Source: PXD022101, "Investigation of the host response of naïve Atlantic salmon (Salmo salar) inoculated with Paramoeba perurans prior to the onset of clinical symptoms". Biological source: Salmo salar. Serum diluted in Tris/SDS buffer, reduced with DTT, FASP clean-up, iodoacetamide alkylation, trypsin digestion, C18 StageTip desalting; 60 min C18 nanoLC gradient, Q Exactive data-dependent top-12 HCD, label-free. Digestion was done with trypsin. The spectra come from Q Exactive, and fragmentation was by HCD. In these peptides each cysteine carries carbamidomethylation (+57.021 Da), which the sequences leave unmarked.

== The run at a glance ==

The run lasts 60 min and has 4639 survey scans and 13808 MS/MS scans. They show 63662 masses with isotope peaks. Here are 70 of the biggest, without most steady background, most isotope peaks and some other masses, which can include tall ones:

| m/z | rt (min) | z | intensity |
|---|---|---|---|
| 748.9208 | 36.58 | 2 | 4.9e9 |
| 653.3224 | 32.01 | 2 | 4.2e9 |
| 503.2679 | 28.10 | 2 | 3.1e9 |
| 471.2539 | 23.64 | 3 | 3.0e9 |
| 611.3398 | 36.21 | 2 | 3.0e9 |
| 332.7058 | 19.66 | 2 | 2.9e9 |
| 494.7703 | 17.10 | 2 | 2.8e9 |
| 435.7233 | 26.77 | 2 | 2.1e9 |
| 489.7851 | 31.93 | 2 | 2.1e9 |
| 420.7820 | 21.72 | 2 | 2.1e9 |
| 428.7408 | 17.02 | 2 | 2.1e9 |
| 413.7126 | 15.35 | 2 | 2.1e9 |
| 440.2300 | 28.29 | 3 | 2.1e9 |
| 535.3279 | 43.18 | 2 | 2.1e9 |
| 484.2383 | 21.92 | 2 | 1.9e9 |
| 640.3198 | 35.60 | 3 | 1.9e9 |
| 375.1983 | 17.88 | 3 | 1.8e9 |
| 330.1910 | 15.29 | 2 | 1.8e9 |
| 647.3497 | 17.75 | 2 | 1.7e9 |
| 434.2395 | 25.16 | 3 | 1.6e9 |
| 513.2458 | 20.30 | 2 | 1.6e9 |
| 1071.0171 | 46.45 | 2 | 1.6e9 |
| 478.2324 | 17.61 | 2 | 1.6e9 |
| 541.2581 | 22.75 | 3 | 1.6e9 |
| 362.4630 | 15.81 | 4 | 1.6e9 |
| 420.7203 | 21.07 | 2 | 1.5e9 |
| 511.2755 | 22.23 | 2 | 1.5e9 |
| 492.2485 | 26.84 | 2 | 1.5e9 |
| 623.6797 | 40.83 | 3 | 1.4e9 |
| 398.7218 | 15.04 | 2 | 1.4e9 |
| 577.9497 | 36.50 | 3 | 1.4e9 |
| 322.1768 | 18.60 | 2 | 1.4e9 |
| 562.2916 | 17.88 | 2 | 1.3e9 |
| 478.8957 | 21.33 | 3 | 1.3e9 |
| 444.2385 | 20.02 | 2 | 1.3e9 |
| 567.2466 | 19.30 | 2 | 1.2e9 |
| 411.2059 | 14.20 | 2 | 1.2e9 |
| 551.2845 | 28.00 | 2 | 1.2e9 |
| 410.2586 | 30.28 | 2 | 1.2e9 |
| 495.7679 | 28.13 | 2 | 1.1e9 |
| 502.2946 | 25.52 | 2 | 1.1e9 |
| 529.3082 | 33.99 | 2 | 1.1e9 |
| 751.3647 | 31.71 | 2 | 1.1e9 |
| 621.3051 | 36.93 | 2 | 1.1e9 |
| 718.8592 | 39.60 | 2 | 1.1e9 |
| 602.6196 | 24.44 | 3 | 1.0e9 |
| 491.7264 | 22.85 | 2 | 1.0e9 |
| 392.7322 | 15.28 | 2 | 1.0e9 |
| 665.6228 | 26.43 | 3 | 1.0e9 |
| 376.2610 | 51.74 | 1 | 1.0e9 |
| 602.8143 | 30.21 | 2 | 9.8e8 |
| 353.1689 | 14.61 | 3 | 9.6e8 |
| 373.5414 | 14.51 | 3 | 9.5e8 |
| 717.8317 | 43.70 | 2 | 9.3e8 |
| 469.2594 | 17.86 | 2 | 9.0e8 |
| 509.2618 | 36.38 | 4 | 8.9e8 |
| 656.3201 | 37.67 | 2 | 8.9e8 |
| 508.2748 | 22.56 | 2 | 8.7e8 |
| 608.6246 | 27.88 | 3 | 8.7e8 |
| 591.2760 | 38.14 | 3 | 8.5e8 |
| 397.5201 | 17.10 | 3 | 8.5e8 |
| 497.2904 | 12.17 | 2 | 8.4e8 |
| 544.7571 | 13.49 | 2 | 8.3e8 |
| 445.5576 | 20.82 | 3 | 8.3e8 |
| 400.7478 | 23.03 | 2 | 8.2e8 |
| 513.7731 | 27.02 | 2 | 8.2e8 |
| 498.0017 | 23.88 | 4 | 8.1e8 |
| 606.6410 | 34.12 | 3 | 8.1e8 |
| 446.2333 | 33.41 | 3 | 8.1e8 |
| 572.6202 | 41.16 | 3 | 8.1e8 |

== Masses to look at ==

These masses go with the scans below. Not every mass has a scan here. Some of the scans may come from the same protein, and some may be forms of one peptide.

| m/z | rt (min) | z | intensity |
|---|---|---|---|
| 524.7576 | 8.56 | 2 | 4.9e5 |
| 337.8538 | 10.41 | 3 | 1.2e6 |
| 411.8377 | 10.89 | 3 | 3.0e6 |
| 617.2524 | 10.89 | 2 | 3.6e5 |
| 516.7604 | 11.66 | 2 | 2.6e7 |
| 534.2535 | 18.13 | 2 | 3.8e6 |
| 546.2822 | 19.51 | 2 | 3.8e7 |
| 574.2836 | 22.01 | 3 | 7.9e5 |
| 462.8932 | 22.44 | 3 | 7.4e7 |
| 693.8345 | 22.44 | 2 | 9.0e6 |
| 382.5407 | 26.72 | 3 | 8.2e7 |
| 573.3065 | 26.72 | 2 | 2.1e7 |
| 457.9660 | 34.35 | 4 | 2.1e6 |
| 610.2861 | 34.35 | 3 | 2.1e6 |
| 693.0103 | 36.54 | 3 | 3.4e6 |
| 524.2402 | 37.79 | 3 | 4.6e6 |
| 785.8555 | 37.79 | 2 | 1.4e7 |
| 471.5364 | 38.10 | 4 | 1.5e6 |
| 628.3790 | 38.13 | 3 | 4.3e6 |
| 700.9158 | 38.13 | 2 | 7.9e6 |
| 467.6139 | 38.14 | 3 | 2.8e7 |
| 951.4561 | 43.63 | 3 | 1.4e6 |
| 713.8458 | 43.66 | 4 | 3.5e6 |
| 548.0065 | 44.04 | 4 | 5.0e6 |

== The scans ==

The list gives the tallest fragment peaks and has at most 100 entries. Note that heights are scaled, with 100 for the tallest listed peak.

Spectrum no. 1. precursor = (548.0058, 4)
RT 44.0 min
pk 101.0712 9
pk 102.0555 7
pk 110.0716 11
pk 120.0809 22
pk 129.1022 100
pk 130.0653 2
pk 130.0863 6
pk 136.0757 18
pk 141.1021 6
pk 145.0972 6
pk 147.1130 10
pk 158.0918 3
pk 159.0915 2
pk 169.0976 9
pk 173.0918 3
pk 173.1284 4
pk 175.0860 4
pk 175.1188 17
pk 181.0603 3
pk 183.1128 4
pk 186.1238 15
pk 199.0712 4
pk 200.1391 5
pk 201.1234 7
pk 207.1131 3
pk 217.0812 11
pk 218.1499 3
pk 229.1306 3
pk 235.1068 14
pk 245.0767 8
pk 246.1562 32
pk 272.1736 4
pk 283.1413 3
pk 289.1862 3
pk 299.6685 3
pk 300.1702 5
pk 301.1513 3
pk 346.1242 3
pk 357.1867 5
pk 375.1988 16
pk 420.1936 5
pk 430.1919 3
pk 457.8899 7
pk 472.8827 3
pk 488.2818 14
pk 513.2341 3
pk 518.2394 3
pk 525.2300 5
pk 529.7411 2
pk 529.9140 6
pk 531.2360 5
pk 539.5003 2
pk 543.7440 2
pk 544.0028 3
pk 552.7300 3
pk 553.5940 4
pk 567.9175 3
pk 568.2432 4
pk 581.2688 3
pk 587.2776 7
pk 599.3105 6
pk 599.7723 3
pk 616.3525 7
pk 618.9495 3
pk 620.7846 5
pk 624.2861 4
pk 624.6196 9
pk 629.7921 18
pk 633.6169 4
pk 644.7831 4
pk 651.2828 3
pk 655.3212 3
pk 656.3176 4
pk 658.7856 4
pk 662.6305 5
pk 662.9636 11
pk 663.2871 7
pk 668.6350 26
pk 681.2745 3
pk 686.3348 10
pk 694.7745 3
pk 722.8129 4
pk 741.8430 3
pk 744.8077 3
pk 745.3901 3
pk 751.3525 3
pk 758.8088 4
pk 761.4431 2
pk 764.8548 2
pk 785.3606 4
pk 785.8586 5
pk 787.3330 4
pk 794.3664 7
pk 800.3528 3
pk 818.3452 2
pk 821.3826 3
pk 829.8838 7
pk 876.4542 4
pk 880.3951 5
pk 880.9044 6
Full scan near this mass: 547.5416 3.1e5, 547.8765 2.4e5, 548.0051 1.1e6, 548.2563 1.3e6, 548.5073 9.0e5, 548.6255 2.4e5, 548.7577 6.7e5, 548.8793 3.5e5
Possible peptides: no reliable match

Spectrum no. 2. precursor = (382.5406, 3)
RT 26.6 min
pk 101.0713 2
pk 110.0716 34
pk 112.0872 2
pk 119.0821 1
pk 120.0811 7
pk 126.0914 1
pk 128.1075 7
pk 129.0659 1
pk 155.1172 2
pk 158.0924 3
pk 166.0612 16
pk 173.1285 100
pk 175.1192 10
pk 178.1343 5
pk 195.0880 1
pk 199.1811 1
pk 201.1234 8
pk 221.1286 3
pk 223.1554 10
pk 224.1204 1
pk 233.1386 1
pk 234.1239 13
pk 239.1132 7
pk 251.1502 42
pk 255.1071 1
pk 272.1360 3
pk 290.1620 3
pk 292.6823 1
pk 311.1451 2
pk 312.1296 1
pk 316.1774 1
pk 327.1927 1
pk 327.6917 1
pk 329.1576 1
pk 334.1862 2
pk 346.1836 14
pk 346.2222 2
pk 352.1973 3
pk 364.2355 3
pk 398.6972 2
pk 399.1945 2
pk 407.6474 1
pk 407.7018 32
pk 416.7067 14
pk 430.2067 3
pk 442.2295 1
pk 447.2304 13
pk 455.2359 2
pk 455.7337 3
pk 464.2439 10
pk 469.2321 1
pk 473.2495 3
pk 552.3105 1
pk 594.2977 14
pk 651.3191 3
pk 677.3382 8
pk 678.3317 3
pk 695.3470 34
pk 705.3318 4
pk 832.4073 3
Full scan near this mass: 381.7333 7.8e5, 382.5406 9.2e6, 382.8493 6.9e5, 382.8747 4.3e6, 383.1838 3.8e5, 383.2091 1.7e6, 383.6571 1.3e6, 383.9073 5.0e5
Possible peptides: {"SLLHTFTGNR": 0.99}
Source protein: Leucine-rich repeat-containing protein DDB_G0290503 isoform X1 (LOC106569441, A0ABM3CUI0)
Fragment annotation: 175.1192 y1; 346.1836 y3; 447.2304 y4; 224.1204 y4++; 594.2977 y5; 695.3470 y6; 832.4073 y7; 416.7067 y7++; 473.2495 y8++; 201.1234 b2; 552.3105 b5; 158.0924 y1-NH3; 272.1360 y2-NH3; 329.1576 y3-NH3; 430.2067 y4-NH3; 677.3382 y6-H2O; 407.7018 y7-H2O++; 464.2439 y8-H2O++; 173.1285 a2; 223.1554 internal LH-CO; 239.1132 internal HT; 251.1502 internal LH; 334.1862 internal LHT-H2O; 352.1973 internal LHT; 364.2355 internal LLH; 110.0716 imm. H; 112.0872 imm. R-NH3; 120.0811 imm. F

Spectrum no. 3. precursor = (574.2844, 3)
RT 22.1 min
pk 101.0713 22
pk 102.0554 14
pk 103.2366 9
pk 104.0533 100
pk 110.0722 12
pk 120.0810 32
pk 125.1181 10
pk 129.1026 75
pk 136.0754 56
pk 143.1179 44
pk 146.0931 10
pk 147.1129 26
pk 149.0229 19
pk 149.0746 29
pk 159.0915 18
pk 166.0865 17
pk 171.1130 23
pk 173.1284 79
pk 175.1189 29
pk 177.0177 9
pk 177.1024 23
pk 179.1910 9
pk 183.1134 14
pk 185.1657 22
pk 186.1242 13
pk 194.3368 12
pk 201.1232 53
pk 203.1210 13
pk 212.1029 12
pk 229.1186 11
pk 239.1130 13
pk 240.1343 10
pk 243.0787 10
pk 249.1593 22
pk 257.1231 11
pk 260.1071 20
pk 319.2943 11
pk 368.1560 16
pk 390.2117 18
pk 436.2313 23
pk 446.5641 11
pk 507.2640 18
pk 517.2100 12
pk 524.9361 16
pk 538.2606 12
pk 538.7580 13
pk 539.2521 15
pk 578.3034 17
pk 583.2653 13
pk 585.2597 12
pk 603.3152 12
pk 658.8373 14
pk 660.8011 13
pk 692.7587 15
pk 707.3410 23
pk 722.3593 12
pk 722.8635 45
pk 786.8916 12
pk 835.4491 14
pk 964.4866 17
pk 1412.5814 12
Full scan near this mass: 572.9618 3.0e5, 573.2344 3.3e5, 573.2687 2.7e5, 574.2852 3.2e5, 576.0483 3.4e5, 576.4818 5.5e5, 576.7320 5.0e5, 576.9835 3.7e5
Possible peptides: {"MQQQLQEKEAAFNR": 0.99}
Source protein: Leucine-rich repeat-containing protein DDB_G0290503 isoform X1 (LOC106569441, A0ABM3CUI0)
Fragment annotation: 175.1189 y1; 436.2313 y3; 507.2640 y4; 578.3034 y5; 707.3410 y6; 835.4491 y7; 964.4866 y8; 603.3152 y10++; 260.1071 b2; 538.2606 y9-NH3++; 658.8373 y11-NH3++; 722.3593 y12-H2O++; 722.8635 y12-NH3++; 786.8916 y13-NH3++; 243.0787 b2-NH3; 101.0713 imm. Q; 102.0554 imm. E; 104.0533 imm. M; 120.0810 imm. F; 538.7580 y9-NH3++ M+1

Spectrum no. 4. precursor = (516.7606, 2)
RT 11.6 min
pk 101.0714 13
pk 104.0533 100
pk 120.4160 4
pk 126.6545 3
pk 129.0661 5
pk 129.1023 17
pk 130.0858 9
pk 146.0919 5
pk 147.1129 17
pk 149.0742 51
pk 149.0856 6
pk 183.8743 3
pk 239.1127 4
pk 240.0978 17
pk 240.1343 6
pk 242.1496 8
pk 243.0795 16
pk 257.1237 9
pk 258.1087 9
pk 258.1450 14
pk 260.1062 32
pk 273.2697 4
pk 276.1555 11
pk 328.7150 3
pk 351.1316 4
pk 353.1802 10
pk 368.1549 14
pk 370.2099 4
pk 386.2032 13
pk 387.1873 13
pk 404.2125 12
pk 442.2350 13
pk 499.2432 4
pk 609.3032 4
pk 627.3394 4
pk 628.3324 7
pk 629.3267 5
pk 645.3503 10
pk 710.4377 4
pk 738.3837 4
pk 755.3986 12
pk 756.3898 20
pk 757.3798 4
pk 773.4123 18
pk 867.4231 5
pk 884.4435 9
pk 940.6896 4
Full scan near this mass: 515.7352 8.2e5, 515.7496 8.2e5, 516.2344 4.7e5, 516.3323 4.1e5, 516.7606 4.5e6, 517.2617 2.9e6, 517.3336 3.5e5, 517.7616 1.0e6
Possible peptides: {"MQQQLQEK": 0.99}
Source protein: Leucine-rich repeat-containing protein DDB_G0290503 isoform X1 (LOC106569441, A0ABM3CUI0)
Fragment annotation: 147.1129 y1; 276.1555 y2; 404.2125 y3; 645.3503 y5; 773.4123 y6; 260.1062 b2; 757.3798 b6; 129.1023 y1-H2O; 130.0858 y1-NH3; 258.1450 y2-H2O; 386.2032 y3-H2O; 387.1873 y3-NH3; 627.3394 y5-H2O; 628.3324 y5-NH3; 755.3986 y6-H2O; 756.3898 y6-NH3; 884.4435 y7-NH3; 442.2350 y7-H2O++; 243.0795 b2-NH3; 240.0978 internal QE-H2O; 242.1496 internal QL; 257.1237 internal QQ; 258.1087 internal QE; 370.2099 internal QQL; 101.0714 imm. Q; 104.0533 imm. M

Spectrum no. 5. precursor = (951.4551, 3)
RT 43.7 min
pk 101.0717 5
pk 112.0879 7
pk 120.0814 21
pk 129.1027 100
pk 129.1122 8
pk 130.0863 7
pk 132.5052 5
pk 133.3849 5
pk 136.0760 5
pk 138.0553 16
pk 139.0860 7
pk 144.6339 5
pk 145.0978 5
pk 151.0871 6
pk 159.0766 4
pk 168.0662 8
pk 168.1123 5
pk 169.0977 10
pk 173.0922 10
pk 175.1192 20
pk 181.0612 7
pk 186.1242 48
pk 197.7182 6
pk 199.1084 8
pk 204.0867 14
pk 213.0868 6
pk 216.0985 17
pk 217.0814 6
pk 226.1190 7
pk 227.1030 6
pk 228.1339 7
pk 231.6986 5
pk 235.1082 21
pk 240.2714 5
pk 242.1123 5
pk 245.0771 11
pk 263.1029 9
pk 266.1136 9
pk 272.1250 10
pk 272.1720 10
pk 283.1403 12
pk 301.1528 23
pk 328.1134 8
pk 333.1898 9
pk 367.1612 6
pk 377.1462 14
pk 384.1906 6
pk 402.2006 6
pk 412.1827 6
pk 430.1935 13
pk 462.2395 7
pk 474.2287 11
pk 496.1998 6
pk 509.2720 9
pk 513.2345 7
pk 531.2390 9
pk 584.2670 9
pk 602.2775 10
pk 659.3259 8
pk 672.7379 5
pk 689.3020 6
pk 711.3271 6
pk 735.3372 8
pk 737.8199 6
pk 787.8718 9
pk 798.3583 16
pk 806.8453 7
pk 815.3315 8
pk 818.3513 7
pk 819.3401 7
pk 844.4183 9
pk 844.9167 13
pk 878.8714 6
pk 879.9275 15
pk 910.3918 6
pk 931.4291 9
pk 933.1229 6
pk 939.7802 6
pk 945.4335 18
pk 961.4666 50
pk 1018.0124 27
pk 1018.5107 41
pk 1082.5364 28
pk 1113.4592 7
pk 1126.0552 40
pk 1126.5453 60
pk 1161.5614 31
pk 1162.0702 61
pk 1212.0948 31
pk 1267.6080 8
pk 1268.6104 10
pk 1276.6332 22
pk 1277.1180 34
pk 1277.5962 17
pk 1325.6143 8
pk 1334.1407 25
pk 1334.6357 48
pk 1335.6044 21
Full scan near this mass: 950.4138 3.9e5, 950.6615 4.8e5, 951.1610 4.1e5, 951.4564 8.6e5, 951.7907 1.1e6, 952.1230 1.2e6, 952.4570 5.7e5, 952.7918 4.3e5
Possible peptides: {"GKDETASEIYALQEQLEAREEESAR": 0.99}
Source protein: Leucine-rich repeat-containing protein DDB_G0290503 isoform X1 (LOC106569441, A0ABM3CUI0)
Fragment annotation: 175.1192 y1; 333.1898 y3; 462.2395 y4; 474.2287 y8++; 659.3259 y11++; 787.8718 y13++; 844.4183 y14++; 879.9275 y15++; 961.4666 y16++; 1018.0124 y17++; 1082.5364 y18++; 1126.0552 y19++; 1161.5614 y20++; 1212.0948 y21++; 1276.6332 y22++; 1334.1407 y23++; 186.1242 b2; 301.1528 b3; 430.1935 b4; 531.2390 b5; 602.2775 b6; 689.3020 b7; 818.3513 b8; 931.4291 b9; 1267.6080 y22-H2O++; 1325.6143 y23-NH3++; 168.1123 b2-H2O; 169.0977 b2-NH3; 283.1403 b3-H2O; 412.1827 b4-H2O; 513.2345 b5-H2O; 584.2670 b6-H2O; 402.2006 a4; 101.0717 imm. Q; 112.0879 imm. R-NH3; 129.1122 imm. R; 136.0760 imm. Y; 844.9167 y14++ M+1; 1018.5107 y17++ M+1; 1162.0702 y20++ M+1; 1334.6357 y23++ M+1

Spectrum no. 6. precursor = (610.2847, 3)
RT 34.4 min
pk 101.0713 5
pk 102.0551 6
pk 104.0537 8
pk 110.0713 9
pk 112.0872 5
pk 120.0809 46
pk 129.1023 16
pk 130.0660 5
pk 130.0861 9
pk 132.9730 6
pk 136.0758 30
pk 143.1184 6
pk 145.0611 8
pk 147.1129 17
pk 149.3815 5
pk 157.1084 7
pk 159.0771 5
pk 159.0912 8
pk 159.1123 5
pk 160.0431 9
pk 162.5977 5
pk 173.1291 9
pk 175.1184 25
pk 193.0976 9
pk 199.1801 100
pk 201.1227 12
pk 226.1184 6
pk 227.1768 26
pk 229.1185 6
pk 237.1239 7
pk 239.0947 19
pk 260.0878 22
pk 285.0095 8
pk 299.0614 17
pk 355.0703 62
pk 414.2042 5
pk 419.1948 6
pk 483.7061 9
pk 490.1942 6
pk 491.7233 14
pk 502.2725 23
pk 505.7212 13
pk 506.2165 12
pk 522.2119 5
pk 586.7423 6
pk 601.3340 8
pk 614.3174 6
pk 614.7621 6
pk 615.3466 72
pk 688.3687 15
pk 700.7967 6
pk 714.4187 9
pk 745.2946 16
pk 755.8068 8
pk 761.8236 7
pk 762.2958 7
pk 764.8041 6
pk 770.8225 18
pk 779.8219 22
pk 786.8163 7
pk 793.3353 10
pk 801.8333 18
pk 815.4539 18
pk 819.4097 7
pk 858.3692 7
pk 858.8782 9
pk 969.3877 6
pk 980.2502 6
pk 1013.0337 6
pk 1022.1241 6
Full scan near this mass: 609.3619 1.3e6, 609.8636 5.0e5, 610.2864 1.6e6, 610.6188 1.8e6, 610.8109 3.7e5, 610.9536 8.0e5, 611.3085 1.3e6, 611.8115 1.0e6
Possible peptides: {"IILSADETEMSVAQQR + a calcium ion in place of two protons (+37.947 Da) (site open)": 0.90}
Source protein: Leucine-rich repeat-containing protein DDB_G0290503 isoform X1 (LOC106569441, A0ABM3CUI0)
Fragment annotation: 175.1184 y1; 502.2725 y4; 601.3340 y5; 688.3687 y6; 819.4097 y7; 745.2946 y13++; 801.8333 y14++; 858.3692 y15++; 227.1768 b2; 157.1084 y1-H2O; 414.2042 y3-NH3; 793.3353 y14-NH3++; 199.1801 a2; 101.0713 imm. Q; 102.0551 imm. E; 104.0537 imm. M; 112.0872 imm. R-NH3; 858.8782 y15++ M+1

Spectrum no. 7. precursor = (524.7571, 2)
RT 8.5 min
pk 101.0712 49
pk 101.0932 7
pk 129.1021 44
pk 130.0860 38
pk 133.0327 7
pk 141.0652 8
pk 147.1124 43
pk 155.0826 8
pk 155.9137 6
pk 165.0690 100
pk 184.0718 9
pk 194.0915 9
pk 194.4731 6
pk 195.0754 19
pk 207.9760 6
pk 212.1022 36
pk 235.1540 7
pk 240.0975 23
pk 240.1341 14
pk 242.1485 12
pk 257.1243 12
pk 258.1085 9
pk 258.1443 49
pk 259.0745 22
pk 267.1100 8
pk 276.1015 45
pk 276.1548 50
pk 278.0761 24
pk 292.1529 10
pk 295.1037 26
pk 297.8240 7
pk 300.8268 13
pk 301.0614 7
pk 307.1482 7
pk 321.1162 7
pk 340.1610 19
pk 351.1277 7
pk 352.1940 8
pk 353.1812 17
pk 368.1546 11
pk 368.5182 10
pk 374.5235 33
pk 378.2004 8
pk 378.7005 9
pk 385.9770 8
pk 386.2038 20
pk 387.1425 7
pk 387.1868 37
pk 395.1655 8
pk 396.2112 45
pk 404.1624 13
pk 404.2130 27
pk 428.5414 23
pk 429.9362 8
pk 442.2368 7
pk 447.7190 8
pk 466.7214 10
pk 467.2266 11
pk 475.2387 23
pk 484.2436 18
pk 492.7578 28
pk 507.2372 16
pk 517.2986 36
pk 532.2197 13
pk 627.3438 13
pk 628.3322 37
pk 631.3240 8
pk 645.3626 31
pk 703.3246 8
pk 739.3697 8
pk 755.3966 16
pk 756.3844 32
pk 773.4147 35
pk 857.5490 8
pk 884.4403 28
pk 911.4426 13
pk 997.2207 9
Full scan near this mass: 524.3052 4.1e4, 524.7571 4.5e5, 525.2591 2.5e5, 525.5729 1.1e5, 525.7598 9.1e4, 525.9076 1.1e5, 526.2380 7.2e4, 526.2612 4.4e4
Relative to scan 4, the neutral mass is about 15.99 Da heavier. The peaks in common include that scan's y1, y2, y3, y5 and y6. Shifted by that mass: scan 4's b2 to 276.1015.
Possible peptides: {"M(ox)QQQLQEK": 0.99}
Source protein: Leucine-rich repeat-containing protein DDB_G0290503 isoform X1 (LOC106569441, A0ABM3CUI0)
Fragment annotation: 147.1124 y1; 276.1548 y2; 404.2130 y3; 517.2986 y4; 645.3626 y5; 773.4147 y6; 276.1015 b2; 404.1624 b3; 532.2197 b4; 129.1021 y1-H2O; 130.0860 y1-NH3; 258.1443 y2-H2O; 386.2038 y3-H2O; 387.1868 y3-NH3; 627.3438 y5-H2O; 628.3322 y5-NH3; 755.3966 y6-H2O; 756.3844 y6-NH3; 378.2004 y6-H2O++; 378.7005 y6-NH3++; 884.4403 y7-NH3; 442.2368 y7-H2O++; 212.1022 b2-CH4SO; 259.0745 b2-NH3; 340.1610 b3-CH4SO; 492.7578 precursor-CH4SO++; 240.0975 internal QE-H2O; 242.1485 internal QL; 257.1243 internal QQ; 258.1085 internal QE; 101.0712 imm. Q

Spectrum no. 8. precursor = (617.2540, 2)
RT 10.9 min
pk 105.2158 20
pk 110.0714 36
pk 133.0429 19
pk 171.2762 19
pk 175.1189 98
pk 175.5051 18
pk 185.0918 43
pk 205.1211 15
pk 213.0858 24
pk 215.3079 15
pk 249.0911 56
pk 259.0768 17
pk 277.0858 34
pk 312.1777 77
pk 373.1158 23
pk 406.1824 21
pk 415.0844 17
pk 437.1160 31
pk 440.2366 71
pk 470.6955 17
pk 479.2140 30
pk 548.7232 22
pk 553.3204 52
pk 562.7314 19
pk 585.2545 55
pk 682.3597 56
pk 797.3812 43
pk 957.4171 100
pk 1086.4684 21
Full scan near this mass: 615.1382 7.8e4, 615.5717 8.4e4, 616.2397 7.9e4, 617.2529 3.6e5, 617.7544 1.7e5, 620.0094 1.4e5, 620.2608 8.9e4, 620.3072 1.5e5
Possible peptides: {"M(ox)ECDEIQHR": 0.99}
Source protein: Leucine-rich repeat-containing protein DDB_G0290503 isoform X1 (LOC106569441, A0ABM3CUI0)
Fragment annotation: 175.1189 y1; 312.1777 y2; 440.2366 y3; 553.3204 y4; 682.3597 y5; 957.4171 y7; 479.2140 y7++; 1086.4684 y8; 277.0858 b2; 437.1160 b3; 470.6955 y7-NH3++; 213.0858 b2-CH4SO; 259.0768 b2-H2O; 373.1158 b3-CH4SO; 249.0911 a2; 585.2545 precursor-CH4SO++; 110.0714 imm. H; 133.0429 imm. C(cam)

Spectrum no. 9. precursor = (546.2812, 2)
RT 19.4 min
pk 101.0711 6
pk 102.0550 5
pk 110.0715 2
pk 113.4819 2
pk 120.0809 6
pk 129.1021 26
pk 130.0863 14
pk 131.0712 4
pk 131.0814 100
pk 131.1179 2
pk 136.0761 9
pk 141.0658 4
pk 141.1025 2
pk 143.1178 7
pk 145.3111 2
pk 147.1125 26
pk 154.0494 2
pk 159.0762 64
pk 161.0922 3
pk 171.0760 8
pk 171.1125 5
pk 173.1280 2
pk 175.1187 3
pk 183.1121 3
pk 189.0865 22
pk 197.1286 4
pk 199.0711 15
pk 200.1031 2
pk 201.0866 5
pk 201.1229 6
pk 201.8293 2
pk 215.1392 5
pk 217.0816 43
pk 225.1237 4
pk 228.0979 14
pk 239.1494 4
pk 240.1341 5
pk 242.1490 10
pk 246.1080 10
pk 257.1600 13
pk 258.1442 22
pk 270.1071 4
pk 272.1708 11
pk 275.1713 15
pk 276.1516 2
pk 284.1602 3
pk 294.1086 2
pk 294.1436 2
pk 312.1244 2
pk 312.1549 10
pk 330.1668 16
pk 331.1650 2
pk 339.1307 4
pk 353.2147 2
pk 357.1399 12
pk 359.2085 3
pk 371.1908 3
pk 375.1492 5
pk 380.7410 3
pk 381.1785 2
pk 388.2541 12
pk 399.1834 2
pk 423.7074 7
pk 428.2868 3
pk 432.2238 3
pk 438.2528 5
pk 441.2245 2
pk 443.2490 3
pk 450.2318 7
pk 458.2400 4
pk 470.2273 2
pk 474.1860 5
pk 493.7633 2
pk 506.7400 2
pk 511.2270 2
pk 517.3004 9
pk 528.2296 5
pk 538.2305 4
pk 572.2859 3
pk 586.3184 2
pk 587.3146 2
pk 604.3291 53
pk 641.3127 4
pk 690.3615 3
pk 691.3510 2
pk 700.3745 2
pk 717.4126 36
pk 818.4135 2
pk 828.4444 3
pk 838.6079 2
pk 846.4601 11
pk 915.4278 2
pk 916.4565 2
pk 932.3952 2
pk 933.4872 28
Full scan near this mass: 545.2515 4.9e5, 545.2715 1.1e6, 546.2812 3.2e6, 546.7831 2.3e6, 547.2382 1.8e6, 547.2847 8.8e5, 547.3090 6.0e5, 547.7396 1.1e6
Possible peptides: {"SASEISEIQK": 0.99}
Source protein: Leucine-rich repeat-containing protein DDB_G0290503 isoform X1 (LOC106569441, A0ABM3CUI0)
Fragment annotation: 147.1125 y1; 275.1713 y2; 388.2541 y3; 517.3004 y4; 604.3291 y5; 717.4126 y6; 359.2085 y6++; 846.4601 y7; 933.4872 y8; 159.0762 b2; 246.1080 b3; 375.1492 b4; 129.1021 y1-H2O; 130.0863 y1-NH3; 257.1600 y2-H2O; 258.1442 y2-NH3; 586.3184 y5-H2O; 828.4444 y7-H2O; 916.4565 y8-NH3; 458.2400 y8-H2O++; 493.7633 y9-H2O++; 141.0658 b2-H2O; 228.0979 b3-H2O; 357.1399 b4-H2O; 470.2273 b5-H2O; 131.0814 a2; 173.1280 internal IS-CO; 183.1121 internal IS-H2O; 189.0865 internal SE-CO; 199.0711 internal SE-H2O; 201.1229 internal IS; 217.0816 internal SE; 242.1490 internal IQ; 312.1549 internal SEI-H2O; 330.1668 internal SEI; 371.1908 internal EIQ; 443.2490 internal ISEI; 101.0711 imm. Q; 102.0550 imm. E

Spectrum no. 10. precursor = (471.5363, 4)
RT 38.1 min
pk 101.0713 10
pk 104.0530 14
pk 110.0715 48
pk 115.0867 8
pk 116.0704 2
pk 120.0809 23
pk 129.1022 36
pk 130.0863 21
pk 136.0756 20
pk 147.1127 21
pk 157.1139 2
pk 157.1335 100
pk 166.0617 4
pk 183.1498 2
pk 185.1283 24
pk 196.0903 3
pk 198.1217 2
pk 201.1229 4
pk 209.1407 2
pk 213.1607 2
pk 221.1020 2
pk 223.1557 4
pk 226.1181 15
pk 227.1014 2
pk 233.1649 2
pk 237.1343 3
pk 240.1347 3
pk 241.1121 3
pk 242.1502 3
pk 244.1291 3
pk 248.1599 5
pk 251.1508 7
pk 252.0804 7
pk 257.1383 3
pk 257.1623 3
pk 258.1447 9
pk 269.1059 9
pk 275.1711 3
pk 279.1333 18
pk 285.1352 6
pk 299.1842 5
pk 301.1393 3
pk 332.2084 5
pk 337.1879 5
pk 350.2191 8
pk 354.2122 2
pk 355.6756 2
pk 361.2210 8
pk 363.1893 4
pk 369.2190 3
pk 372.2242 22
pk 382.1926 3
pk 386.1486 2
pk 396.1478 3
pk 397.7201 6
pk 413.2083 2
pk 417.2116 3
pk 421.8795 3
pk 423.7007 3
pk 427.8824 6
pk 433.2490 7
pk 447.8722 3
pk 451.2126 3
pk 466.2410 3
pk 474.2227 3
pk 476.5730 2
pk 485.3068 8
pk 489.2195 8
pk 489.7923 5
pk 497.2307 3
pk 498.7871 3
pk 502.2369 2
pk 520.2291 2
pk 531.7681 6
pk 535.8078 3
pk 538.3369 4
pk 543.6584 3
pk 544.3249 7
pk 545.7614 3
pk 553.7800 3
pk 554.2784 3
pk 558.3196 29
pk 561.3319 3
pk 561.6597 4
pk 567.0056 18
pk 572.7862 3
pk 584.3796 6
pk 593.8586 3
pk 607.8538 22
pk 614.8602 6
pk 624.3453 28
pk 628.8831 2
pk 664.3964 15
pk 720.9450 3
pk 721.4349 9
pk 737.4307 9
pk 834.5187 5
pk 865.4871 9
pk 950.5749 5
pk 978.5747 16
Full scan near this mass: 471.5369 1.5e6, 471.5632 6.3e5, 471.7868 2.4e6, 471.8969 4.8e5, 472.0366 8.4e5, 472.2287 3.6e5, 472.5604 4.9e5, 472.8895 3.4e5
Possible peptides: {"ALAARPLDIQLHVLPQK": 0.99}
Source protein: Leucine-rich repeat-containing protein DDB_G0290503 isoform X1 (LOC106569441, A0ABM3CUI0)
Fragment annotation: 147.1127 y1; 275.1711 y2; 372.2242 y3; 485.3068 y4; 584.3796 y5; 721.4349 y6; 361.2210 y6++; 834.5187 y7; 538.3369 y9++; 567.0056 y15+++; 185.1283 b2; 129.1022 y1-H2O; 130.0863 y1-NH3; 257.1623 y2-H2O; 258.1447 y2-NH3; 354.2122 y3-H2O; 157.1335 a2; 299.1842 internal AAR; 350.2191 internal LHV; 101.0713 imm. Q; 110.0715 imm. H

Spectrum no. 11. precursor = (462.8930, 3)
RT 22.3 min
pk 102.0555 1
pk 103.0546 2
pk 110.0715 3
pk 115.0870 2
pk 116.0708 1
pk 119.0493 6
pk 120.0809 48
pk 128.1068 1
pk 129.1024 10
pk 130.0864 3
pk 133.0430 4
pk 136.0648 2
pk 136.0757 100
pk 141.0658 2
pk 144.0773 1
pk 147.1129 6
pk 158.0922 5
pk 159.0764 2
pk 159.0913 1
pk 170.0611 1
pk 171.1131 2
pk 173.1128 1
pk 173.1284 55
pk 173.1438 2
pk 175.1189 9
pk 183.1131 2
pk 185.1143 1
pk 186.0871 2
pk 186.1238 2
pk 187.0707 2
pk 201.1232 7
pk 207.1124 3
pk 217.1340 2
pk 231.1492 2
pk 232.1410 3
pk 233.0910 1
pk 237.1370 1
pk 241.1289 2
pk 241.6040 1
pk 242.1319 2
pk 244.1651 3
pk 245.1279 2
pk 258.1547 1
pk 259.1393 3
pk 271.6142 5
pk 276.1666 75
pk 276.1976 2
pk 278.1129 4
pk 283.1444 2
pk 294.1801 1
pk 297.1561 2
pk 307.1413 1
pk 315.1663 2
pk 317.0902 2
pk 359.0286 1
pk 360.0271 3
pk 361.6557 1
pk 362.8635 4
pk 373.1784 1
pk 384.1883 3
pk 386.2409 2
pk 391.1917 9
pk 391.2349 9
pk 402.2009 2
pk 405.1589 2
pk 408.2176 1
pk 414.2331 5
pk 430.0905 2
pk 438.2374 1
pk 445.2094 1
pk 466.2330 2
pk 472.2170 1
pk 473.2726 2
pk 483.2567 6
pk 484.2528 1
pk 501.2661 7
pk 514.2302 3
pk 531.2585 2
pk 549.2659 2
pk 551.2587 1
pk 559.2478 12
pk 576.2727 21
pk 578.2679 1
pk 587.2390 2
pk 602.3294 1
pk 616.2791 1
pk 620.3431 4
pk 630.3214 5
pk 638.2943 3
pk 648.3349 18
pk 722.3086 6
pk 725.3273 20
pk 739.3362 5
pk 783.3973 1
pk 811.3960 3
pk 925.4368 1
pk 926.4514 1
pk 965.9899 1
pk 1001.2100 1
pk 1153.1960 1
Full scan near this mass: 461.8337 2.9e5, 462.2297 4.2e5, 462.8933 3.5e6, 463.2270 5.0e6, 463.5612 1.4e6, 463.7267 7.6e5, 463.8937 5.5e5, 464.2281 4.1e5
Possible peptides: {"KGEVSFYNADTR": 0.99}
Source protein: Leucine-rich repeat-containing protein DDB_G0290503 isoform X1 (LOC106569441, A0ABM3CUI0)
Fragment annotation: 175.1189 y1; 276.1666 y2; 391.1917 y3; 576.2727 y5; 739.3362 y6; 186.1238 b2; 315.1663 b3; 414.2331 b4; 501.2661 b5; 648.3349 b6; 811.3960 b7; 925.4368 b8; 158.0922 y1-NH3; 258.1547 y2-H2O; 259.1393 y2-NH3; 373.1784 y3-H2O; 559.2478 y5-NH3; 722.3086 y6-NH3; 361.6557 y6-NH3++; 297.1561 b3-H2O; 483.2567 b5-H2O; 242.1319 b5-H2O++; 630.3214 b6-H2O; 386.2409 a4; 473.2726 a5; 620.3431 a6; 783.3973 a7; 159.0764 internal GE-CO; 186.0871 internal NA; 187.0707 internal GE; 278.1129 internal YN; 102.0555 imm. E; 120.0809 imm. F; 136.0757 imm. Y

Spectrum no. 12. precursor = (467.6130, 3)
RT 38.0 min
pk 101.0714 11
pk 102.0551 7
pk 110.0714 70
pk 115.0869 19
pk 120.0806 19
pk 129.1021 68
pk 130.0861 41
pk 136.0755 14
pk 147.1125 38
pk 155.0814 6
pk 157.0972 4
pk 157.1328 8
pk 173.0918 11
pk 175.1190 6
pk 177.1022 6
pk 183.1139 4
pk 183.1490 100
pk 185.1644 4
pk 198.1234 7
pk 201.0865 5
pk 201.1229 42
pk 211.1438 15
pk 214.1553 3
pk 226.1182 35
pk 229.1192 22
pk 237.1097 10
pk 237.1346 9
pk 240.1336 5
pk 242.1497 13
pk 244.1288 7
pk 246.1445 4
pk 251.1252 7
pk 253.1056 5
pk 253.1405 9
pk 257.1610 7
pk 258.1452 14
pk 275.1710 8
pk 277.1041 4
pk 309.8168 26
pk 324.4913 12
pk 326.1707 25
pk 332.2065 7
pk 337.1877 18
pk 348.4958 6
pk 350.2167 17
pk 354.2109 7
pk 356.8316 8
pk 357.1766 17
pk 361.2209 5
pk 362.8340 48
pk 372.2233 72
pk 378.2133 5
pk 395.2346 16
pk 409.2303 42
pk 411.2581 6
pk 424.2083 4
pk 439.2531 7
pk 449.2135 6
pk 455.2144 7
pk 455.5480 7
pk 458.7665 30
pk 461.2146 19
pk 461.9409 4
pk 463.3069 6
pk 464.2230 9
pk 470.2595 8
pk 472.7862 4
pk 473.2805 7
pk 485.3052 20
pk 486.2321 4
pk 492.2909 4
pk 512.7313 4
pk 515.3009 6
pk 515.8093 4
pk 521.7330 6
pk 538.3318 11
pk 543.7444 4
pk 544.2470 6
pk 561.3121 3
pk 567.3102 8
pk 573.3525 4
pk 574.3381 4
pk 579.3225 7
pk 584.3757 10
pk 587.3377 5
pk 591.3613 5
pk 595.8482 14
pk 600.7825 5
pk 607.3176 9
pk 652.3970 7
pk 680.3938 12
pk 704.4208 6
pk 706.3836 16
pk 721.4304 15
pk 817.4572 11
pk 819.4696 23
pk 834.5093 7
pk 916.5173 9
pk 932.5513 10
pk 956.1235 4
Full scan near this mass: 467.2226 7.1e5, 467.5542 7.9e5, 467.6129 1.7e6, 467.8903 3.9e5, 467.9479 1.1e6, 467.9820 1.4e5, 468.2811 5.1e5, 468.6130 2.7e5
Relative to scan 10, this peptide measures about 482.30 Da lighter. Recurring here: scan 10's y2, y3, y4, y5, y6, y6++, y7 and y9++.
Possible peptides: {"PLDIQLHVLPQK": 0.99}
Source protein: Leucine-rich repeat-containing protein DDB_G0290503 isoform X1 (LOC106569441, A0ABM3CUI0)
Fragment annotation: 147.1125 y1; 275.1710 y2; 372.2233 y3; 485.3052 y4; 584.3757 y5; 721.4304 y6; 361.2209 y6++; 834.5093 y7; 538.3318 y9++; 595.8482 y10++; 652.3970 y11++; 211.1438 b2; 326.1707 b3; 439.2531 b4; 567.3102 b5; 680.3938 b6; 817.4572 b7; 409.2303 b7++; 916.5173 b8; 458.7665 b8++; 515.3009 b9++; 129.1021 y1-H2O; 130.0861 y1-NH3; 257.1610 y2-H2O; 258.1452 y2-NH3; 354.2109 y3-H2O; 704.4208 y6-NH3; 473.2805 y8-NH3++; 587.3377 y10-NH3++; 183.1490 a2; 411.2581 a4; 461.9409 precursor-NH3+++; 198.1234 internal PQ-CO; 201.1229 internal LD-CO; 214.1553 internal IQ-CO; 226.1182 internal PQ; 229.1192 internal LD; 237.1346 internal HV; 242.1497 internal IQ; 350.2167 internal LHV; 357.1766 internal DIQ; 470.2595 internal LDIQ; 492.2909 internal IQLH; 101.0714 imm. Q; 110.0714 imm. H

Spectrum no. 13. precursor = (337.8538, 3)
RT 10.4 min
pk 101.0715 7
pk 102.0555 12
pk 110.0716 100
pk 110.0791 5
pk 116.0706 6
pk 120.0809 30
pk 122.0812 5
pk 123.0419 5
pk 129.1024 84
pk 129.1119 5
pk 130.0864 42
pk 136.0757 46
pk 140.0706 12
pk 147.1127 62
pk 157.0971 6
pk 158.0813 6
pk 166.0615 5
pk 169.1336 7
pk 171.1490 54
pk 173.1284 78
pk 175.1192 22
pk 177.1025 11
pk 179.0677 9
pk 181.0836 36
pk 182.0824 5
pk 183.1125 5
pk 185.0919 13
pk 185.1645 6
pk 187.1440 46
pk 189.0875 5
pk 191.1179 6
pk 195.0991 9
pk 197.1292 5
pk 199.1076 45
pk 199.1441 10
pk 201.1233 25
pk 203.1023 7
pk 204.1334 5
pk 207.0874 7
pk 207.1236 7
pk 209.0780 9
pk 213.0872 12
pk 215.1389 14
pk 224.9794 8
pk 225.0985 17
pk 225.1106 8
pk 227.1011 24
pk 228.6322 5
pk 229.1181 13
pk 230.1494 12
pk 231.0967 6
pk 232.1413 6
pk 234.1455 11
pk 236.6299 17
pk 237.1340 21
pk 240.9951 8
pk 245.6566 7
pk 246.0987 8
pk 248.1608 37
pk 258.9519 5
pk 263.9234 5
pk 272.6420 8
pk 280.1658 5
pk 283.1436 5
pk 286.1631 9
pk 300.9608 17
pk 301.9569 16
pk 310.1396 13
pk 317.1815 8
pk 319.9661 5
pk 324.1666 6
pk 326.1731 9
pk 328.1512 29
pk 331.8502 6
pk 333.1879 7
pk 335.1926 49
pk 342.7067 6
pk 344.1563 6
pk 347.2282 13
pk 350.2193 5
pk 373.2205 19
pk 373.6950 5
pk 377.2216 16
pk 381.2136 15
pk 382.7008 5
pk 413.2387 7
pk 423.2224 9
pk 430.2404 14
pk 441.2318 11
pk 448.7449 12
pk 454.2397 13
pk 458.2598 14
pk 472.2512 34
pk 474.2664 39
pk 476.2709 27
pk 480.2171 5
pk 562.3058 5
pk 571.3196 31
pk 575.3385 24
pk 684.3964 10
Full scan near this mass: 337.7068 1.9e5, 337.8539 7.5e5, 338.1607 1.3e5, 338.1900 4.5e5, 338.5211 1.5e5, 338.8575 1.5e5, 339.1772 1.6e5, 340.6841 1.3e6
Possible peptides: {"PETIVHSTK": 0.99}
Source protein: Leucine-rich repeat-containing protein DDB_G0290503 isoform X1 (LOC106569441, A0ABM3CUI0)
Fragment annotation: 147.1127 y1; 248.1608 y2; 335.1926 y3; 472.2512 y4; 236.6299 y4++; 571.3196 y5; 286.1631 y5++; 684.3964 y6; 342.7067 y6++; 227.1011 b2; 328.1512 b3; 441.2318 b4; 382.7008 b7++; 129.1024 y1-H2O; 130.0864 y1-NH3; 230.1494 y2-H2O; 116.0706 y2-NH3++; 317.1815 y3-H2O; 454.2397 y4-H2O; 448.7449 y8-H2O++; 310.1396 b3-H2O; 423.2224 b4-H2O; 373.6950 b7-H2O++; 199.1076 a2; 413.2387 a4; 331.8502 precursor-H2O+++; 324.1666 internal VHS; 350.2193 internal IVH; 102.0555 imm. E; 110.0716 imm. H

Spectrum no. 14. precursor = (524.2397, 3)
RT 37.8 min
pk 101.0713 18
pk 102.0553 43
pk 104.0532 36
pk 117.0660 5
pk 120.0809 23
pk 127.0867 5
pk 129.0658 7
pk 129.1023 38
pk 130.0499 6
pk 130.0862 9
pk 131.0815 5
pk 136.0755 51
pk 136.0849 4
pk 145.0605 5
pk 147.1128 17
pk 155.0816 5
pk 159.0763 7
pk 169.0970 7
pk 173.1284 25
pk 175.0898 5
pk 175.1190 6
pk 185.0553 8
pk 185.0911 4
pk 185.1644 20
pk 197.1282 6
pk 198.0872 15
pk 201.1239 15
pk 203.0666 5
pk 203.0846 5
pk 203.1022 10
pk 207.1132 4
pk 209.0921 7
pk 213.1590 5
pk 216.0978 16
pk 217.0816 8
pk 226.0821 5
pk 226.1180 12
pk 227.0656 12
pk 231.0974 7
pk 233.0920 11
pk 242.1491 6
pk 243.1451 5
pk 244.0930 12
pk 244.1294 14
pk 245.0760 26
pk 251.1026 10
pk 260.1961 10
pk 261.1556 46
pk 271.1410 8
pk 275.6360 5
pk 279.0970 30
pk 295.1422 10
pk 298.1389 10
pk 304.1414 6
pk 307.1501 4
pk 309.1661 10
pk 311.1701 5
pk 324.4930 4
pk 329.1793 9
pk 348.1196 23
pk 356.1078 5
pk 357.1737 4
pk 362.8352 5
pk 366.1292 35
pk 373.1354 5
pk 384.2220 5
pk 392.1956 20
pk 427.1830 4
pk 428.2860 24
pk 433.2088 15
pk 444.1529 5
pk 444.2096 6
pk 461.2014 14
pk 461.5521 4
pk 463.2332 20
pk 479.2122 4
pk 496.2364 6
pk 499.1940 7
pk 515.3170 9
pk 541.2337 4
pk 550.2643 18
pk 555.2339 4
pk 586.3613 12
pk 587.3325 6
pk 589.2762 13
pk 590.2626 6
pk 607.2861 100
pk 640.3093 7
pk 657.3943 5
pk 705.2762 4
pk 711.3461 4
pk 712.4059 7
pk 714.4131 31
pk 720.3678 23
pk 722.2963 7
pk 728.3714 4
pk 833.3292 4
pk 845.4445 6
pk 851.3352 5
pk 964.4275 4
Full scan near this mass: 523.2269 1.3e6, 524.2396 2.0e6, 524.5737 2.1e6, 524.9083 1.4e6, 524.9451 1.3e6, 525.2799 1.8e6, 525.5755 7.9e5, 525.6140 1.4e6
Possible peptides: {"YDSLQDELGSAMNK": 0.99}
Source protein: Leucine-rich repeat-containing protein DDB_G0290503 isoform X1 (LOC106569441, A0ABM3CUI0)
Fragment annotation: 147.1128 y1; 261.1556 y2; 131.0815 y2++; 392.1956 y3; 463.2332 y4; 550.2643 y5; 275.6360 y5++; 607.2861 y6; 720.3678 y7; 279.0970 b2; 366.1292 b3; 479.2122 b4; 722.2963 b6; 851.3352 b7; 964.4275 b8; 129.1023 y1-H2O; 130.0862 y1-NH3; 243.1451 y2-H2O; 244.1294 y2-NH3; 589.2762 y6-H2O; 590.2626 y6-NH3; 295.1422 y6-H2O++; 348.1196 b3-H2O; 461.2014 b4-H2O; 705.2762 b6-NH3; 833.3292 b7-H2O; 251.1026 a2; 117.0660 internal GS-CO; 145.0605 internal GS; 159.0763 internal SA; 173.1284 internal SL-CO; 175.0898 internal AM-CO; 185.0553 internal DS-H2O; 198.0872 internal GSA-H2O; 201.1239 internal SL; 203.0666 internal DS; 203.0846 internal AM; 216.0978 internal GSA; 217.0816 internal DE-CO; 227.0656 internal DE-H2O; 242.1491 internal LQ; 244.0930 internal QD; 245.0760 internal DE; 311.1701 internal SLQ-H2O; 329.1793 internal SLQ; 357.1737 internal LQD; 373.1354 internal QDE; 444.2096 internal DSLQ; 101.0713 imm. Q; 102.0553 imm. E; 104.0532 imm. M; 136.0755 imm. Y
Further peaks fit a co-eluting peptide: VIGNMAAAMGAASPALK [z=3] - 213.1590 b2; 260.1961 y2; 384.2220 b4; 428.2860 y4; 515.3170 y5; 657.3943 y7; 714.4131 y8; 728.3714 b8

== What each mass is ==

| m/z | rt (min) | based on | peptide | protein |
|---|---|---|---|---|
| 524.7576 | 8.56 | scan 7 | M(ox)QQQLQEK | Leucine-rich repeat-containing protein DDB_G0290503 isoform X1 (A0ABM3CUI0) |
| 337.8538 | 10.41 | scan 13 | PETIVHSTK | Leucine-rich repeat-containing protein DDB_G0290503 isoform X1 (A0ABM3CUI0) |
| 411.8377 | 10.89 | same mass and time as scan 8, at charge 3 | M(ox)ECDEIQHR | Leucine-rich repeat-containing protein DDB_G0290503 isoform X1 (A0ABM3CUI0) |
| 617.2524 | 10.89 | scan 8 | M(ox)ECDEIQHR | Leucine-rich repeat-containing protein DDB_G0290503 isoform X1 (A0ABM3CUI0) |
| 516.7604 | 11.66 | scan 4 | MQQQLQEK | Leucine-rich repeat-containing protein DDB_G0290503 isoform X1 (A0ABM3CUI0) |
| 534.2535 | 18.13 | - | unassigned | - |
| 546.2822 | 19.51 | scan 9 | SASEISEIQK | Leucine-rich repeat-containing protein DDB_G0290503 isoform X1 (A0ABM3CUI0) |
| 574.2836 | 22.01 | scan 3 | MQQQLQEKEAAFNR | Leucine-rich repeat-containing protein DDB_G0290503 isoform X1 (A0ABM3CUI0) |
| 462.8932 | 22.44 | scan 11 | KGEVSFYNADTR | Leucine-rich repeat-containing protein DDB_G0290503 isoform X1 (A0ABM3CUI0) |
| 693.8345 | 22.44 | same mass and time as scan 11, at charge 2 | KGEVSFYNADTR | Leucine-rich repeat-containing protein DDB_G0290503 isoform X1 (A0ABM3CUI0) |
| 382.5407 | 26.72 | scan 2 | SLLHTFTGNR | Leucine-rich repeat-containing protein DDB_G0290503 isoform X1 (A0ABM3CUI0) |
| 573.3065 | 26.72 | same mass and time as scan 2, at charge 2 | SLLHTFTGNR | Leucine-rich repeat-containing protein DDB_G0290503 isoform X1 (A0ABM3CUI0) |
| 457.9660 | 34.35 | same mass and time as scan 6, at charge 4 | IILSADETEMSVAQQR with a calcium ion in place of two protons (+37.947 Da) (unlocalised) | Leucine-rich repeat-containing protein DDB_G0290503 isoform X1 (A0ABM3CUI0) |
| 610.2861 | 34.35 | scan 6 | IILSADETEMSVAQQR + a calcium ion in place of two protons (+37.947 Da) (site open) | Leucine-rich repeat-containing protein DDB_G0290503 isoform X1 (A0ABM3CUI0) |
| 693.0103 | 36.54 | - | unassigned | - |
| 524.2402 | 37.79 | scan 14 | YDSLQDELGSAMNK | Leucine-rich repeat-containing protein DDB_G0290503 isoform X1 (A0ABM3CUI0) |
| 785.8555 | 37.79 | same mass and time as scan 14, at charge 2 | YDSLQDELGSAMNK | Leucine-rich repeat-containing protein DDB_G0290503 isoform X1 (A0ABM3CUI0) |
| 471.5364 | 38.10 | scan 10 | ALAARPLDIQLHVLPQK | Leucine-rich repeat-containing protein DDB_G0290503 isoform X1 (A0ABM3CUI0) |
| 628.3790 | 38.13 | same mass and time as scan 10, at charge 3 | ALAARPLDIQLHVLPQK | Leucine-rich repeat-containing protein DDB_G0290503 isoform X1 (A0ABM3CUI0) |
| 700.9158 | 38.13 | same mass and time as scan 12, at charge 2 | PLDIQLHVLPQK | Leucine-rich repeat-containing protein DDB_G0290503 isoform X1 (A0ABM3CUI0) |
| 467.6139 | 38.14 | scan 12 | PLDIQLHVLPQK | Leucine-rich repeat-containing protein DDB_G0290503 isoform X1 (A0ABM3CUI0) |
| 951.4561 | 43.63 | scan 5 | GKDETASEIYALQEQLEAREEESAR | Leucine-rich repeat-containing protein DDB_G0290503 isoform X1 (A0ABM3CUI0) |
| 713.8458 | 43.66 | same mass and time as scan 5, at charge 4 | GKDETASEIYALQEQLEAREEESAR | Leucine-rich repeat-containing protein DDB_G0290503 isoform X1 (A0ABM3CUI0) |
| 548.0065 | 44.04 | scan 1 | unassigned | - |

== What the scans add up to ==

- Scans 2, 3, 4, 5, 6, 7, 8, 9, 10, 11, 12, 13 and 14: 12 peptides of Leucine-rich repeat-containing protein DDB_G0290503 isoform X1 (LOC106569441, A0ABM3CUI0). These scans cover residues 1370-1394, 1420-1433, 2016-2025, 2053-2061, 2079-2092, 2132-2140, 2152-2167, 2242-2258 and 2267-2288 of its 2322 residues.